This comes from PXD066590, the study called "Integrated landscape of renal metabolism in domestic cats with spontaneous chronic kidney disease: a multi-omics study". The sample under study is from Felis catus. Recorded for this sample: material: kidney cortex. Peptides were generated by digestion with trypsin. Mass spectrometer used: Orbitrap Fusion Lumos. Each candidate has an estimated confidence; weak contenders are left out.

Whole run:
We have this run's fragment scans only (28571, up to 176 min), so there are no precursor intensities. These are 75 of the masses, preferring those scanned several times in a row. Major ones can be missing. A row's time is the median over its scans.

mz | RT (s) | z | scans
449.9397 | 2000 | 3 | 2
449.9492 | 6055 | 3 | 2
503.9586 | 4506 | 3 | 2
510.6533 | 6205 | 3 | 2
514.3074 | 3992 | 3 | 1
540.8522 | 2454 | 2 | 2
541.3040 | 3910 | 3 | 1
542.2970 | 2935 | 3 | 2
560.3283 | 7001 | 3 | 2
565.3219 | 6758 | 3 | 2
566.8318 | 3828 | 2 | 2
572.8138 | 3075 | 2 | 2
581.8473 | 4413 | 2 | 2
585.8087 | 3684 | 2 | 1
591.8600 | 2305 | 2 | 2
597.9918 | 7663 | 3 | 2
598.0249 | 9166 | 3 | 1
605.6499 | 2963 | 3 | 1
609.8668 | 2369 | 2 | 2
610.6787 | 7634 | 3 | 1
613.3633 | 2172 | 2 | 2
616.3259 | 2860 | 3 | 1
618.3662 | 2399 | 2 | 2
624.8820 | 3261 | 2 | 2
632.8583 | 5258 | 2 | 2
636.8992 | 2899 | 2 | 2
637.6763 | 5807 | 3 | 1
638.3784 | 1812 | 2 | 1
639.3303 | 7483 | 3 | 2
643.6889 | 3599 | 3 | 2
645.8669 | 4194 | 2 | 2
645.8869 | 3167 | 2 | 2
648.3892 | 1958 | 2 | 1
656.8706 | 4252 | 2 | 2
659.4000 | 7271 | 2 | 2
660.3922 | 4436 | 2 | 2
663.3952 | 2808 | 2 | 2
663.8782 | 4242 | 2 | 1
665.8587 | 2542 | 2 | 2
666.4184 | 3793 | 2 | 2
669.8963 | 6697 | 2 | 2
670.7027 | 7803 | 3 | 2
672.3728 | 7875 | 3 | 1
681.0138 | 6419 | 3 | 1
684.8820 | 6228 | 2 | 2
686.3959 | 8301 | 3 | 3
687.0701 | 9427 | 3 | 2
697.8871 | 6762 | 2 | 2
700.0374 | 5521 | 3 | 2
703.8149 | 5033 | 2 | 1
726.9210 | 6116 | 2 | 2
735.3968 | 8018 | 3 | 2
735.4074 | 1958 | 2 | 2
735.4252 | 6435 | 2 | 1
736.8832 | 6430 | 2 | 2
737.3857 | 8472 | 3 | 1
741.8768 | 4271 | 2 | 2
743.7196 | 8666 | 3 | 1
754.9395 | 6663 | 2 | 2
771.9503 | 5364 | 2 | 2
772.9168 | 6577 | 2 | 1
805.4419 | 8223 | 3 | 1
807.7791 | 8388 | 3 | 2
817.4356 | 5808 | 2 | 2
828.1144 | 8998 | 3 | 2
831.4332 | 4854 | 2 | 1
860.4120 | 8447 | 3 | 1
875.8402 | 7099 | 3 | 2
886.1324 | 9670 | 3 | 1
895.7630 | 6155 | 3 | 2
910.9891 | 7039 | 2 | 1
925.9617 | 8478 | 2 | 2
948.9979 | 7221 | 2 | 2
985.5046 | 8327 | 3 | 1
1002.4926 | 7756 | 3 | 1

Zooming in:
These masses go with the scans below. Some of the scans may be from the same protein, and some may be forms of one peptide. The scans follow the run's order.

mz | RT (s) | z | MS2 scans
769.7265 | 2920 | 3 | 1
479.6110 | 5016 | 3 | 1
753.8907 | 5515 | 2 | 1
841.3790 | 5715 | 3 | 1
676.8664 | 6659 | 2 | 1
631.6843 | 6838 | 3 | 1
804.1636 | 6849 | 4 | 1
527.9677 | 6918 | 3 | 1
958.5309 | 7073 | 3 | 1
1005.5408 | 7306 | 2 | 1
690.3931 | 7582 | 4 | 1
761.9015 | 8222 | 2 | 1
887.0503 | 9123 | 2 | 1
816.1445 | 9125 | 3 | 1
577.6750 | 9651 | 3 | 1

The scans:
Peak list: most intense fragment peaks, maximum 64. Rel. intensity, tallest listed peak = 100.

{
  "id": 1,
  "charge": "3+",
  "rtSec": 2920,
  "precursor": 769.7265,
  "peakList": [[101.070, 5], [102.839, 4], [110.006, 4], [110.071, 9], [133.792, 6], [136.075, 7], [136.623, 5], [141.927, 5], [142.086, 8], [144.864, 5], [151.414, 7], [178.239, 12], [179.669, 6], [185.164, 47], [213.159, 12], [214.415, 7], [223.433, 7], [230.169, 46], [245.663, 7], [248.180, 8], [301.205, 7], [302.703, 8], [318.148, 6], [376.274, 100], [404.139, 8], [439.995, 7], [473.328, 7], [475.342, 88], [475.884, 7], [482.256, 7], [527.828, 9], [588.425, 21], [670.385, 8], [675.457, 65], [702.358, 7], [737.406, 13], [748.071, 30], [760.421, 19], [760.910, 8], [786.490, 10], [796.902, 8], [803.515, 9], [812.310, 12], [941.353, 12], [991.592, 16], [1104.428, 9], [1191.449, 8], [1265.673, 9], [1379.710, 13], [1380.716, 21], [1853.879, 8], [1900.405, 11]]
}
Peaks accounted for: no assignments
Possible sequences: no peptide assigned

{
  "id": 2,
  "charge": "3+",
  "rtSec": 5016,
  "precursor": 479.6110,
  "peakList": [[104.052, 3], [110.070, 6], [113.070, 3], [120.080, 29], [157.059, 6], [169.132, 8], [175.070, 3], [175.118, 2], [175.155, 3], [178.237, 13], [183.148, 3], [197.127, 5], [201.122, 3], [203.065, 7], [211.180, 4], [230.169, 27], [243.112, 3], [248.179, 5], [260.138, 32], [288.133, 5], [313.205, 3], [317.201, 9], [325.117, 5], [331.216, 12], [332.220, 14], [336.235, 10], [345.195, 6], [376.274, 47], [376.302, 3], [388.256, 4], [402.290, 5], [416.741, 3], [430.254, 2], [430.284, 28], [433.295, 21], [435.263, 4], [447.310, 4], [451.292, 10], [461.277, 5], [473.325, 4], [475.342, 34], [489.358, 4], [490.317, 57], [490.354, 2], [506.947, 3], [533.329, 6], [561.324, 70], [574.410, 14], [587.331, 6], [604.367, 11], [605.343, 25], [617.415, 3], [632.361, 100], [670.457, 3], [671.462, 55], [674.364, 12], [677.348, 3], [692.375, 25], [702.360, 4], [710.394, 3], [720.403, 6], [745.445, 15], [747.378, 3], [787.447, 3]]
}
Peaks accounted for: 104.052 Imm-M | 175.070 SD-CO internal | 201.122 LS internal | 203.065 SD internal | 230.169 intact tag | 317.201 b_1+ | 376.274 y_1+ | 402.290 a_2+ | 430.284 b_2+ | 433.295 y_2+ | 490.317 y_3+ | 533.329 a_3+ | 561.324 b_3+ | 587.331 y_4-H2O+ | 604.367 a_4+ | 605.343 y_4+ | 632.361 b_4+ | 674.364 y_5-H2O+ | 692.375 y_5+ | 745.445 b_5+ | 787.447 y_6-H2O+
Possible sequences:
1) [TMT6plex]-SIMALSDGGK[TMT6plex], 0.99
Source protein: Calbindin (CALB1, A0ABI7YN78)

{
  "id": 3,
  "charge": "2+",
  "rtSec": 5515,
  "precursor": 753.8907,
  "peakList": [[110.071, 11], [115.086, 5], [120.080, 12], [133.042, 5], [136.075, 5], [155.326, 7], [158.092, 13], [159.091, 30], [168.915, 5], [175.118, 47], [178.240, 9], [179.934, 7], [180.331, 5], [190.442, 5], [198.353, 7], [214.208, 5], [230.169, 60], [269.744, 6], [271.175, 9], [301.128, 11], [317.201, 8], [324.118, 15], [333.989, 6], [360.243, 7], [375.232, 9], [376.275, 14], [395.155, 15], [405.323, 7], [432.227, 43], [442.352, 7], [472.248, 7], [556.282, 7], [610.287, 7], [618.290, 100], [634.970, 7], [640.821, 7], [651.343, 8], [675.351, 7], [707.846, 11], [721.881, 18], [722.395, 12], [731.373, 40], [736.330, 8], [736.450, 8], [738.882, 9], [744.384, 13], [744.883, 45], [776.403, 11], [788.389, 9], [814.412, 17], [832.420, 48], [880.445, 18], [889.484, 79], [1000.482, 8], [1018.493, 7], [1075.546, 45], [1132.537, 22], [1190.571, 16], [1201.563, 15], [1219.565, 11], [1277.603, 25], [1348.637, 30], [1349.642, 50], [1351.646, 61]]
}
Peaks accounted for: 158.092 y_1-NH3+ | 159.091 Imm-W | 175.118 y_1+ | 230.169 intact tag | 271.175 y_2-NH3+ | 301.128 WN internal | 317.201 b_1+ | 375.232 y_3+ | 432.227 b_2+ | 472.248 y_4-NH3+ | 618.290 b_4+ | 675.351 y_5+ | 731.373 b_5+ | 744.883 prec-H2O++ | 776.403 y_6+ | 814.412 b_6-H2O+ | 832.420 b_6+ | 889.484 y_7+ | 1000.482 b_7-H2O+ | 1018.493 b_7+ | 1075.546 y_9+ | 1132.537 b_8+ | 1190.571 y_10+ | 1201.563 b_9-H2O+ | 1219.565 b_9+
Possible sequences:
1) [TMT6plex]-SDADITWNSLR, 0.99
Source protein: Lactotransferrin (LTF, A0ABI7ZHK1)

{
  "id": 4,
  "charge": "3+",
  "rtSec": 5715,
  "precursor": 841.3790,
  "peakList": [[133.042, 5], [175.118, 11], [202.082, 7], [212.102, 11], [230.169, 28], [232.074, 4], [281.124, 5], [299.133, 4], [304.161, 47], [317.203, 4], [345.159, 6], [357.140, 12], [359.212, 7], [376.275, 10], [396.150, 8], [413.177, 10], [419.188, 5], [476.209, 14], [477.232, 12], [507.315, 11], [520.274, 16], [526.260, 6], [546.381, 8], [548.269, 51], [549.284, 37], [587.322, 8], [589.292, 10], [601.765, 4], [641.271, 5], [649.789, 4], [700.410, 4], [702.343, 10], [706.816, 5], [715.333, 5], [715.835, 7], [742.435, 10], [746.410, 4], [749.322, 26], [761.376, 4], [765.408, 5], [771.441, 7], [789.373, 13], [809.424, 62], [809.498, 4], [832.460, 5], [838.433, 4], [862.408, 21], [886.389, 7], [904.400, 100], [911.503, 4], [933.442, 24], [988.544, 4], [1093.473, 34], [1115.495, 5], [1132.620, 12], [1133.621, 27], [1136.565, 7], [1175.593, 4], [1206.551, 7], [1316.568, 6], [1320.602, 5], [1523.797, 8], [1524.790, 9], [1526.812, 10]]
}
Peaks accounted for: 133.042 Imm-C(cam) | 175.118 y_1+ | 202.082 NS internal | 212.102 PN internal | 230.169 intact tag | 232.074 C[Carbamidomethyl]A internal | 281.124 PNS-H2O internal | 299.133 PNS internal | 304.161 y_2+ | 317.203 b_1+ | 345.159 LC[Carbamidomethyl]A internal | 357.140 PGSD internal | 413.177 PNSN internal | 419.188 y_3+ | 476.209 y_4+ | 477.232 b_2+ | 520.274 a_3+ | 526.260 PNSNL internal | 548.269 b_3+ | 589.292 y_5+ | 702.343 b_5+ | 749.322 y_6+ | 761.376 a_6+ | 789.373 b_6+ | 862.408 y_7+ | 886.389 b_7-H2O+ | 904.400 b_7+ | 933.442 y_8+ | 1093.473 y_9+ | 1115.495 b_9+ | 1206.551 y_10+ | 1316.568 b_11+ | 1320.602 y_11+
Possible sequences:
1) [TMT6plex]-SC[Carbamidomethyl]APGSDPNSNLC[Carbamidomethyl]ALC[Carbamidomethyl]IGDER, 0.99
Source protein: Lactotransferrin (LTF, A0ABI7ZHK1)

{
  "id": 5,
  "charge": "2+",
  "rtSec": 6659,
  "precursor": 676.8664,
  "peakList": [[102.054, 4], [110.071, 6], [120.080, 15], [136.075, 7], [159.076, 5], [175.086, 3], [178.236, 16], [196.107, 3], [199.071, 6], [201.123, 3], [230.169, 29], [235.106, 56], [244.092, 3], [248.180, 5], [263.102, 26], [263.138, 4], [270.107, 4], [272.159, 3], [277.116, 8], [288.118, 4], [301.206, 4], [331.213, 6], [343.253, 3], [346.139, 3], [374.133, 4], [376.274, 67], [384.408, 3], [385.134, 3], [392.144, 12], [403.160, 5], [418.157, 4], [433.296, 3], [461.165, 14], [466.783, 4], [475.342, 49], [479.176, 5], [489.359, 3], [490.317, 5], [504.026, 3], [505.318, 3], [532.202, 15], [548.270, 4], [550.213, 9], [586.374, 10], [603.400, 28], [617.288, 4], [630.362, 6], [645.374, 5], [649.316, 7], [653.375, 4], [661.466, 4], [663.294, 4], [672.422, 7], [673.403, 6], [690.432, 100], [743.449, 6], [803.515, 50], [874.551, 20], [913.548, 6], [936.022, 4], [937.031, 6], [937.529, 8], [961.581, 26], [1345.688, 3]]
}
Peaks accounted for: 102.054 Imm-E | 120.080 Imm-F | 159.076 SA internal | 201.123 LS internal | 230.169 intact tag | 235.106 a_2+ | 263.102 b_2+ | 270.107 ESA-H2O internal | 272.159 SAL internal | 277.116 FE internal | 288.118 ESA internal | 374.133 b_3-H2O+ | 376.274 y_1+ | 392.144 b_3+ | 461.165 b_4-H2O+ | 475.342 y_2+ | 479.176 b_4+ | 532.202 b_5-H2O+ | 550.213 b_5+ | 586.374 y_3-NH3+ | 603.400 y_3+ | 663.294 b_6+ | 672.422 y_4-H2O+ | 673.403 y_4-NH3+ | 690.432 y_4+ | 803.515 y_5+ | 874.551 y_6+ | 961.581 y_7+
Possible sequences:
1) DFESALSQVK[TMT6plex], 0.99
Source protein: Enoyl-CoA delta isomerase 2 (ECI2, A0ABI8A1W1)

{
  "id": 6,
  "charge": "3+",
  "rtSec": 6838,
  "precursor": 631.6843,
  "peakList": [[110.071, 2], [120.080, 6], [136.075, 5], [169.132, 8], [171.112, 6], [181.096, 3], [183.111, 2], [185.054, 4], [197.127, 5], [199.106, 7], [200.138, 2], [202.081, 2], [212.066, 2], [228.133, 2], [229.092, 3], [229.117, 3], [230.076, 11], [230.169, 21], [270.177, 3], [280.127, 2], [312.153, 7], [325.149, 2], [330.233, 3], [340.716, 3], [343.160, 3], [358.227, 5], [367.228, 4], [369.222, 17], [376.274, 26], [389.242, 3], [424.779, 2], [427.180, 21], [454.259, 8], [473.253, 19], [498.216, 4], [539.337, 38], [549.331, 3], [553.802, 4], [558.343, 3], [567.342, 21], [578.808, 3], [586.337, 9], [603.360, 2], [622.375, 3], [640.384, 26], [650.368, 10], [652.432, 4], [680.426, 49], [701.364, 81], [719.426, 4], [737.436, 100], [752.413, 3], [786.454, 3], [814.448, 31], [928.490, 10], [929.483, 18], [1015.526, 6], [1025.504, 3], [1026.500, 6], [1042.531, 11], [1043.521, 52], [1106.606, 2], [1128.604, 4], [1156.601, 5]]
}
Peaks accounted for: 136.075 Imm-Y | 171.112 PT-CO internal | 181.096 PT-H2O internal | 199.106 PT internal | 200.138 IN-CO internal | 202.081 NN[Deamidated]-CO internal | 228.133 IN internal | 229.117 DL internal | 230.076 NN[Deamidated] internal | 230.169 intact tag | 330.233 a_1+ | 343.160 DIN internal | 358.227 b_1+ | 369.222 y_4++ | 376.274 y_1+ | 473.253 b_2+ | 539.337 y_2+ | 558.343 a_3+ | 586.337 b_3+ | 622.375 y_3-H2O+ | 640.384 y_3+ | 701.364 b_4+ | 719.426 y_4-H2O+ | 737.436 y_4+ | 786.454 a_5+ | 814.448 b_5+ | 928.490 b_6+ | 1015.526 a_7+ | 1025.504 b_7-H2O+ | 1026.500 b_7-NH3+ | 1043.521 b_7+ | 1128.604 a_8+ | 1156.601 b_8+
Possible sequences:
1) [TMT6plex]-QDLDINN[Deamidated]IPTYK[TMT6plex], 0.70
2) [TMT6plex]-QDLDIN[Deamidated]NIPTYK[TMT6plex], 0.30
The peaks do not settle the modification site.
Source protein: Calbindin (CALB1, A0ABI7YN78)

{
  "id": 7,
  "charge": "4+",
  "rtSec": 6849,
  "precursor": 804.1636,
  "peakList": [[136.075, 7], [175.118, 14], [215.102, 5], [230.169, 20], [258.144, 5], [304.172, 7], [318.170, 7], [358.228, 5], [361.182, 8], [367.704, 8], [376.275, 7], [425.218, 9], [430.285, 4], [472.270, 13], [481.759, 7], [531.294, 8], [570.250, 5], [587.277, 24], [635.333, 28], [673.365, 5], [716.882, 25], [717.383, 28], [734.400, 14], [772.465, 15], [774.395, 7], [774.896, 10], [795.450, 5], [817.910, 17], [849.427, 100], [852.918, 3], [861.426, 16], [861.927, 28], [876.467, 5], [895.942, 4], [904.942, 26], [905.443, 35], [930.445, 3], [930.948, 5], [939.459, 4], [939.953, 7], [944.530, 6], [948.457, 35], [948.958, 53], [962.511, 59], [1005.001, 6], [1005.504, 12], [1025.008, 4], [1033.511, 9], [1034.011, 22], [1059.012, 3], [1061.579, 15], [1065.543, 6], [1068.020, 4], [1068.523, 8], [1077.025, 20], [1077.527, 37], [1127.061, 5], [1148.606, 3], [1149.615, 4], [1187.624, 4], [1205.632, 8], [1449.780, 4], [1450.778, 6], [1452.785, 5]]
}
Peaks accounted for: 136.075 Imm-Y | 175.118 y_1+ | 215.102 VD internal | 230.169 intact tag | 258.144 SGL internal | 358.228 b_1+ | 361.182 y_3+ | 472.270 b_2+ | 570.250 y_5-NH3+ | 587.277 y_5+ | 635.333 b_3+ | 673.365 y_10++ | 716.882 y_11++ | 717.383 y_11++ isotope | 734.400 b_4+ | 774.395 y_12++ | 774.896 y_12++ isotope | 817.910 y_13++ | 849.427 b_5+ | 852.918 y_14-NH3++ | 861.426 y_14++ | 861.927 y_14++ isotope | 895.942 y_15-H2O++ | 904.942 y_15++ | 905.443 y_15++ isotope | 939.459 y_16-H2O++ | 939.953 y_16-NH3++ | 944.530 y_6+ | 948.457 y_16++ | 948.958 y_16++ isotope | 962.511 b_6+ | 1005.001 y_17++ | 1005.504 y_17++ isotope | 1033.511 y_18++ | 1034.011 y_18++ isotope | 1061.579 b_7+ | 1068.020 y_19-H2O++ | 1068.523 y_19-H2O++ isotope | 1077.025 y_19++ | 1077.527 y_19++ isotope | 1148.606 b_8+ | 1149.615 b_8+ isotope | 1187.624 b_9-H2O+ | 1205.632 b_9+
Possible sequences:
1) [TMT6plex]-QNYVDLVSGLSSSSDSSSQVK[TMT6plex]PEADR, 0.99
Source protein: Enoyl-CoA delta isomerase 2 (ECI2, A0ABI8A1W1)

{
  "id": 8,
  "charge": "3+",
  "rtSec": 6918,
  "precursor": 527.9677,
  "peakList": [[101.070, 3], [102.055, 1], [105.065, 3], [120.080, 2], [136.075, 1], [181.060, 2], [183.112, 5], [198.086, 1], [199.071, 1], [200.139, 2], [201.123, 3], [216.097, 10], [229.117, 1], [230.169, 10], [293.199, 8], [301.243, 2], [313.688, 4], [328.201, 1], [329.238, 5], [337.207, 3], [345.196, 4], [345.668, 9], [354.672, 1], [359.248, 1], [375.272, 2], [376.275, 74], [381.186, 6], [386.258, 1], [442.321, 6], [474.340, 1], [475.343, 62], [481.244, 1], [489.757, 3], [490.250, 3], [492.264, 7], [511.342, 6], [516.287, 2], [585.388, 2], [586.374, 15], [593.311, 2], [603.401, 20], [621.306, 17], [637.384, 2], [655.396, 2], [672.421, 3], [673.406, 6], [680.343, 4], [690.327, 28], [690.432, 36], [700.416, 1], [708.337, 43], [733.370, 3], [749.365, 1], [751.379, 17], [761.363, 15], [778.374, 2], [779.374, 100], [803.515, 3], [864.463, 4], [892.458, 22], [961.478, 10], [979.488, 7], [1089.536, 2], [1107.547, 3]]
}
Relative to scan 5, the neutral mass is about 229.16 Da heavier. Shared peaks include scan 5's y_1+, y_2+, y_3+, y_4+ and y_5+. Moved by the same mass: that scan's b_2+ to 492.264, b_3+ to 621.306, b_4+ to 708.337, b_5+ to 779.374, b_6+ to 892.458.
Peaks accounted for: 101.070 Imm-Q | 102.055 Imm-E | 120.080 Imm-F | 183.112 LS-H2O internal | 198.086 SQ-H2O internal | 201.123 LS internal | 216.097 SQ internal | 230.169 intact tag | 337.207 y_4-NH3++ | 345.196 b_1+ | 359.248 y_1-NH3+ | 376.275 y_1+ | 475.343 y_2+ | 492.264 b_2+ | 585.388 y_3-H2O+ | 586.374 y_3-NH3+ | 593.311 a_3+ | 603.401 y_3+ | 621.306 b_3+ | 672.421 y_4-H2O+ | 673.406 y_4-NH3+ | 680.343 a_4+ | 690.327 b_4-H2O+ | 690.432 y_4+ | 708.337 b_4+ | 751.379 a_5+ | 761.363 b_5-H2O+ | 779.374 b_5+ | 803.515 y_5+ | 864.463 a_6+ | 892.458 b_6+ | 961.478 b_7-H2O+ | 979.488 b_7+ | 1089.536 b_8-H2O+ | 1107.547 b_8+
Possible sequences:
1) [TMT6plex]-DFESALSQVK[TMT6plex], 0.99
Source protein: Enoyl-CoA delta isomerase 2 (ECI2, A0ABI8A1W1)

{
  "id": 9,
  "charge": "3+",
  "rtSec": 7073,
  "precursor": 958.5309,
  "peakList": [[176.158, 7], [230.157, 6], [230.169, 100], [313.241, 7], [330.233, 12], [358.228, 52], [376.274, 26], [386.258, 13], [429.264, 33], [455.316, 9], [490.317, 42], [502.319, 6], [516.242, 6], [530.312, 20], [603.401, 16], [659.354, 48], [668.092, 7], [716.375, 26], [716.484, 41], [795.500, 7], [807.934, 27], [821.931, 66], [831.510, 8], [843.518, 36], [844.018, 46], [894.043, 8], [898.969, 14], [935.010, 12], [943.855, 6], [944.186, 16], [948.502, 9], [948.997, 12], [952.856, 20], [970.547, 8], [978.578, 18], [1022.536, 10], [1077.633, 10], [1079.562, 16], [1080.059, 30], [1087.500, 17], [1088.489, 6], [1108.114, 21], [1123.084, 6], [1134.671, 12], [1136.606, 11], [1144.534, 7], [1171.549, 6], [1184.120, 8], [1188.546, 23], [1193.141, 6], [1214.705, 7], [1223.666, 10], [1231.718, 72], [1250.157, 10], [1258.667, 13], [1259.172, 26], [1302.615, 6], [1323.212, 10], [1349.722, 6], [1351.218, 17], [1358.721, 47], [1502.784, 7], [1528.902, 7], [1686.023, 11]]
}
Peaks accounted for: 230.169 intact tag | 330.233 a_1+ | 358.228 b_1+ | 376.274 y_1+ | 429.264 b_2+ | 455.316 PK[TMT6plex] internal | 490.317 y_2+ | 502.319 a_3+ | 516.242 PGVFD internal | 530.312 b_3+ | 603.401 y_3+ | 659.354 b_4+ | 716.375 b_5+ | 716.484 y_4+ | 821.931 b_11++ | 831.510 y_5+ | 843.518 y_11++ | 844.018 y_11++ isotope | 894.043 y_12++ | 898.969 b_13++ | 948.502 b_14++ | 948.997 b_14++ isotope | 952.856 prec-NH3+++ | 978.578 y_6+ | 1087.500 b_8+ | 1108.114 y_16++ | 1134.671 y_8+ | 1184.120 b_18-NH3++ | 1188.546 b_9+ | 1231.718 y_9+ | 1250.157 y_19-NH3++ | 1258.667 y_19++ | 1259.172 y_19++ isotope | 1686.023 y_11+
Possible sequences:
1) [TMT6plex]-QATEGPC[Carbamidomethyl]NTPK[TMT6plex]PGVFDLINK[TMT6plex], 0.99
Source protein: Enoyl-CoA delta isomerase 2 (ECI2, A0ABI8A1W1)

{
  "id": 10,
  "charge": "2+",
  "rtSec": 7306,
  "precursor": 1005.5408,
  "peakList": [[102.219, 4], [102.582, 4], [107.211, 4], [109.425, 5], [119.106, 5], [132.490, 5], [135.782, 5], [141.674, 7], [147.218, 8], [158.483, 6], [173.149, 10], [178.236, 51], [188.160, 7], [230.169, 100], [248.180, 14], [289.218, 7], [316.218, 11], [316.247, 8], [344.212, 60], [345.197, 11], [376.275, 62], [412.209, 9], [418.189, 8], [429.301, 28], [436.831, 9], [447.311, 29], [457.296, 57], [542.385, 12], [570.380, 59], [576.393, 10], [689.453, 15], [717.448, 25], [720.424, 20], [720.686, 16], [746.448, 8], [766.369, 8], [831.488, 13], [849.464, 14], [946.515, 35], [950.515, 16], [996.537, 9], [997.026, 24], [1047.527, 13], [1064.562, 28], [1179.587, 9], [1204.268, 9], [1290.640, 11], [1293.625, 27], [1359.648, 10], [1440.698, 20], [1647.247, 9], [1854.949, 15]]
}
Peaks accounted for: 230.169 intact tag | 316.218 a_1+ | 344.212 b_1+ | 376.275 y_1+ | 429.301 a_2+ | 447.311 y_2+ | 457.296 b_2+ | 542.385 a_3+ | 570.380 b_3+ | 689.453 a_4+ | 717.448 b_4+ | 720.424 y_4+ | 831.488 b_5+ | 849.464 y_5+ | 946.515 b_6+ | 950.515 y_6+ | 996.537 prec-H2O++ | 997.026 prec-NH3++ | 1047.527 y_7-NH3+ | 1064.562 y_7+ | 1179.587 y_8+ | 1290.640 b_9+ | 1293.625 y_9+ | 1440.698 y_10+
Possible sequences:
1) [TMT6plex]-NLLFNDNTEC[Carbamidomethyl]LAK[TMT6plex], 0.99
Source protein: Lactotransferrin (LTF, A0ABI7ZHK1)

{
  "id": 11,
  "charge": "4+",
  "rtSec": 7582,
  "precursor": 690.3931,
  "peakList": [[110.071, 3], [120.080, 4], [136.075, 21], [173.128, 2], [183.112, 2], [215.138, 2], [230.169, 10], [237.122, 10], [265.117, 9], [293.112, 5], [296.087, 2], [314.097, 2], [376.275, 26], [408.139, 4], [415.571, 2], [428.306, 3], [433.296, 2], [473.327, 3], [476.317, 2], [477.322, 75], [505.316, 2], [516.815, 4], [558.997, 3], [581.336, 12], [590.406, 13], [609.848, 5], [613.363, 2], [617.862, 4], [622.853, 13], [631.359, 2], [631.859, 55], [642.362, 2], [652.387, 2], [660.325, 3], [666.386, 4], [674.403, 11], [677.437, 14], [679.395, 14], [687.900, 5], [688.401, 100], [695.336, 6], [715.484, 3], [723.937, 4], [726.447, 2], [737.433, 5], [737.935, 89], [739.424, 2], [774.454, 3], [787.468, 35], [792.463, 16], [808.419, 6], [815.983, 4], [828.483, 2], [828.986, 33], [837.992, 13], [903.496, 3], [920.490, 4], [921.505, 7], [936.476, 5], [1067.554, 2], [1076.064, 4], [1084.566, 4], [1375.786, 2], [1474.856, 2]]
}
Peaks accounted for: 136.075 Imm-Y | 215.138 TL internal | 230.169 intact tag | 237.122 TY-CO internal | 265.117 TY internal | 293.112 YE internal | 376.275 y_1+ | 408.139 YED internal | 477.322 y_2+ | 516.815 b_5++ | 581.336 b_6++ | 590.406 y_3+ | 622.853 b_7-H2O++ | 631.859 b_7++ | 677.437 y_4+ | 679.395 b_8-H2O++ | 688.401 b_8++ | 715.484 b_2+ | 737.935 b_9++ | 774.454 y_5-H2O+ | 787.468 b_10++ | 792.463 y_5+ | 828.986 b_11-H2O++ | 837.992 b_11++ | 903.496 y_6-H2O+ | 921.505 y_6+ | 1076.064 b_15-H2O++ | 1084.566 y_7+ | 1375.786 b_8+ | 1474.856 b_9+
Possible sequences:
1) [TMT6plex]-K[TMT6plex]QPGYETLVVTYEDSITK[TMT6plex], 0.99
Source protein: Enoyl-CoA delta isomerase 2 (ECI2, A0ABI8A1W1)

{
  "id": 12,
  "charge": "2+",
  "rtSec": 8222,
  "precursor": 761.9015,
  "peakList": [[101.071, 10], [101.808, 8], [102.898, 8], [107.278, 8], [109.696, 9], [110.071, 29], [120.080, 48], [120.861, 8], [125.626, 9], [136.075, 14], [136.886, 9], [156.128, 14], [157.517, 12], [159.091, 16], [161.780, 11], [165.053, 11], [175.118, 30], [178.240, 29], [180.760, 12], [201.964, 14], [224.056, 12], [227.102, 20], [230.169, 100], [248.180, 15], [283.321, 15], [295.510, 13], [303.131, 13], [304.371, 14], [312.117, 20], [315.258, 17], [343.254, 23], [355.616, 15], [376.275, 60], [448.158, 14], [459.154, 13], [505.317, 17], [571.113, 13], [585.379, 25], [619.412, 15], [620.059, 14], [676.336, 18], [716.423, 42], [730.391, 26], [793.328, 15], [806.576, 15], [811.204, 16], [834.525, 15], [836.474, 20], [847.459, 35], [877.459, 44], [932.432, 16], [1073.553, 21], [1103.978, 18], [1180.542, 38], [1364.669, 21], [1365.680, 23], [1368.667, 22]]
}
Peaks accounted for: 101.071 Imm-Q | 120.080 Imm-F | 175.118 y_1+ | 230.169 intact tag | 315.258 a_1+ | 343.254 b_1+ | 585.379 b_3+ | 676.336 y_5+ | 716.423 b_4+ | 847.459 b_5+ | 1073.553 b_7+ | 1180.542 y_9+
Possible sequences:
1) [TMT6plex]-IIEMMPEFQR, 0.99
Source protein: 5'-nucleotidase (NT5C3A, A0ABI7WGX9)

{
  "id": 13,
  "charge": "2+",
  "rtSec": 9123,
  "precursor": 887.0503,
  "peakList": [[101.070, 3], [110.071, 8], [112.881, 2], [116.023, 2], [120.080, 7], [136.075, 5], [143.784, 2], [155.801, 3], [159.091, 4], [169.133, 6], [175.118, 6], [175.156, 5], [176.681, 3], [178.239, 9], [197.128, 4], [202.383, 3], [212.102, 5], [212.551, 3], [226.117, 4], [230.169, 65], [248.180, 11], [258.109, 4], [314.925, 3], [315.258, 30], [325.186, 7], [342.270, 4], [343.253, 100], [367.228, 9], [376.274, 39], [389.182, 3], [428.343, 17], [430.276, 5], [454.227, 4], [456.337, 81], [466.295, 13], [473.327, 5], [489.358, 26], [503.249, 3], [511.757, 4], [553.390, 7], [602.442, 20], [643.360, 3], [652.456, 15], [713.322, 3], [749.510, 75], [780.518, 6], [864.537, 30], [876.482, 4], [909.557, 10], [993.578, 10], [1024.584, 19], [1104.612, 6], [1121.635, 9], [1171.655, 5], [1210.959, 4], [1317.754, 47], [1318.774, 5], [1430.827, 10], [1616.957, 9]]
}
Peaks accounted for: 101.070 Imm-Q | 120.080 Imm-F | 169.133 PV-CO internal | 197.128 PV internal | 230.169 intact tag | 258.109 QE internal | 315.258 a_1+ | 325.186 PVQ internal | 343.253 b_1+ | 376.274 y_1+ | 428.343 a_2+ | 454.227 PVQE internal | 456.337 b_2+ | 489.358 y_2+ | 553.390 b_3+ | 602.442 y_3+ | 652.456 b_4+ | 749.510 y_4+ | 780.518 b_5+ | 864.537 y_5+ | 909.557 b_6+ | 993.578 y_6+ | 1024.584 b_7+ | 1104.612 y_7-NH3+ | 1121.635 y_7+ | 1171.655 b_8+ | 1317.754 y_9+
Possible sequences:
1) [TMT6plex]-LLPVQEN[Deamidated]FLLK[TMT6plex], 0.99
Source protein: Calbindin (CALB1, A0ABI7YN78)

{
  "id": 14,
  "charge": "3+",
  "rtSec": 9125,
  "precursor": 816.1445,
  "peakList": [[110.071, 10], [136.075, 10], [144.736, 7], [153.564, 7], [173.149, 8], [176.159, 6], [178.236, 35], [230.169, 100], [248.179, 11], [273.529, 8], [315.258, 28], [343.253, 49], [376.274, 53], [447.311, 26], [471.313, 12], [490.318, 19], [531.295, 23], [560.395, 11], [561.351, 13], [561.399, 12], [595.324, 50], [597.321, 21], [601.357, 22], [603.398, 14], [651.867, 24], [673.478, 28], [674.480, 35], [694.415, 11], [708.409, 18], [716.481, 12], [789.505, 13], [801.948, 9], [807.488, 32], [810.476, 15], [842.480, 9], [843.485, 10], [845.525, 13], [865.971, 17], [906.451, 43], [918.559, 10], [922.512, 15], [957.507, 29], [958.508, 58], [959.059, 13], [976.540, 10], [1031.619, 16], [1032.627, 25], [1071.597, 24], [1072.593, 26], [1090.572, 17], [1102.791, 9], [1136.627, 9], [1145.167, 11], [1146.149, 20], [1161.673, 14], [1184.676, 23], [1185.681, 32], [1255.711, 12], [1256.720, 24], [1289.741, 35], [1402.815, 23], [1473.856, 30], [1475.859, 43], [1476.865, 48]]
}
Peaks accounted for: 230.169 intact tag | 376.274 y_1+ | 490.318 y_2+ | 531.295 b_3+ | 595.324 b_7++ | 603.398 y_3+ | 651.867 b_8++ | 708.409 b_9++ | 716.481 y_4+ | 810.476 prec-NH3+++ | 845.525 y_5+ | 865.971 b_11++ | 922.512 b_12++
Possible sequences:
1) [TMT6plex]-SVDGK[TMT6plex]EDLIWELLNK[TMT6plex], 0.99
Source protein: Lactotransferrin (LTF, A0ABI7ZHK1)

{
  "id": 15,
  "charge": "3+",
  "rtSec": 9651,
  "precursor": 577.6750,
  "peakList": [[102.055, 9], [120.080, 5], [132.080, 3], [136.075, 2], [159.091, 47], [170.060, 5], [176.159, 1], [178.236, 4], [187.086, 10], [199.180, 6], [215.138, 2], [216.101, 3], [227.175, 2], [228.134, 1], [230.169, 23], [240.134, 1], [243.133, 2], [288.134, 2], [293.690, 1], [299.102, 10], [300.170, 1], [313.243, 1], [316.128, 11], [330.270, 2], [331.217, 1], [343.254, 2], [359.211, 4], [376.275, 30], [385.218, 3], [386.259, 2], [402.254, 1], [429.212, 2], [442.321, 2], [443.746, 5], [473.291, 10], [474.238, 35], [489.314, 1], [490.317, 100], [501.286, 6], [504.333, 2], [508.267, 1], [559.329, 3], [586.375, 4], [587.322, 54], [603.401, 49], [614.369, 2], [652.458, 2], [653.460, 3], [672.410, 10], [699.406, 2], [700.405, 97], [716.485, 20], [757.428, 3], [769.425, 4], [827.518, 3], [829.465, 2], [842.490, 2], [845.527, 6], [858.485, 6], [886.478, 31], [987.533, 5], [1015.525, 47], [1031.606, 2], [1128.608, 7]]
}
Relative to scan 14, the neutral mass is about 715.41 Da lighter. The peaks in common include scan 14's y_1+, y_2+, y_3+, y_4+ and y_5+.
Peaks accounted for: 102.055 Imm-E | 159.091 Imm-W | 199.180 LI-CO internal | 215.138 EL-CO internal | 227.175 LI internal | 228.134 LN internal | 230.169 intact tag | 243.133 EL internal | 288.134 WE-CO internal | 293.690 y_3-NH3++ | 300.170 IW internal | 316.128 WE internal | 331.217 a_1+ | 359.211 b_1+ | 376.275 y_1+ | 429.212 IWE internal | 473.291 y_2-NH3+ | 474.238 b_2+ | 490.317 y_2+ | 559.329 a_3+ | 586.375 y_3-NH3+ | 587.322 b_3+ | 603.401 y_3+ | 672.410 a_4+ | 700.405 b_4+ | 716.485 y_4+ | 827.518 y_5-H2O+ | 845.527 y_5+ | 858.485 a_5+ | 886.478 b_5+ | 987.533 a_6+ | 1015.525 b_6+ | 1031.606 y_6+ | 1128.608 b_7+
Possible sequences:
1) [TMT6plex]-EDLIWELLNK[TMT6plex], 0.99
Source protein: Lactotransferrin (LTF, A0ABI7ZHK1)

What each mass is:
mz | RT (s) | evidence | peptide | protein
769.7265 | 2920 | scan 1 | unknown | -
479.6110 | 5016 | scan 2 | [TMT6plex]-SIMALSDGGK[TMT6plex] | CALB1
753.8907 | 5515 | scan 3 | [TMT6plex]-SDADITWNSLR | LTF
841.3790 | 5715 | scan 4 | [TMT6plex]-SC[Carbamidomethyl]APGSDPNSNLC[Carbamidomethyl]ALC[Carbamidomethyl]IGDER | LTF
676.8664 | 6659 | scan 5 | DFESALSQVK[TMT6plex] | ECI2
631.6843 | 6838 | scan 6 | [TMT6plex]-QDLDINN[Deamidated]IPTYK[TMT6plex] (site uncertain) | CALB1
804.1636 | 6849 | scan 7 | [TMT6plex]-QNYVDLVSGLSSSSDSSSQVK[TMT6plex]PEADR | ECI2
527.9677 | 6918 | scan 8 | [TMT6plex]-DFESALSQVK[TMT6plex] | ECI2
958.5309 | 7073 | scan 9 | [TMT6plex]-QATEGPC[Carbamidomethyl]NTPK[TMT6plex]PGVFDLINK[TMT6plex] | ECI2
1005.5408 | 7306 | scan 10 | [TMT6plex]-NLLFNDNTEC[Carbamidomethyl]LAK[TMT6plex] | LTF
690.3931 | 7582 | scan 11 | [TMT6plex]-K[TMT6plex]QPGYETLVVTYEDSITK[TMT6plex] | ECI2
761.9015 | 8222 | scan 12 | [TMT6plex]-IIEMMPEFQR | NT5C3A
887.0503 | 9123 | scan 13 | [TMT6plex]-LLPVQEN[Deamidated]FLLK[TMT6plex] | CALB1
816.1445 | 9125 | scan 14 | [TMT6plex]-SVDGK[TMT6plex]EDLIWELLNK[TMT6plex] | LTF
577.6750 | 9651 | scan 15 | [TMT6plex]-EDLIWELLNK[TMT6plex] | LTF

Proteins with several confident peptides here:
- Scans 2, 6 and 13: 3 peptides of Calbindin (CALB1, A0ABI7YN78). These scans cover residues 170-180, 224-235 and 237-246 of its 261 residues.
- Scans 3, 4, 10, 14 and 15: 5 peptides of Lactotransferrin (LTF, A0ABI7ZHK1). These scans cover residues 278-292, 461-471, 509-529 and 657-669 of its 723 residues.
- Scans 5, 7, 8, 9 and 11: 4 peptides of Enoyl-CoA delta isomerase 2 (ECI2, A0ABI8A1W1). These scans cover residues 38-47, 66-85 and 104-147 of its 389 residues.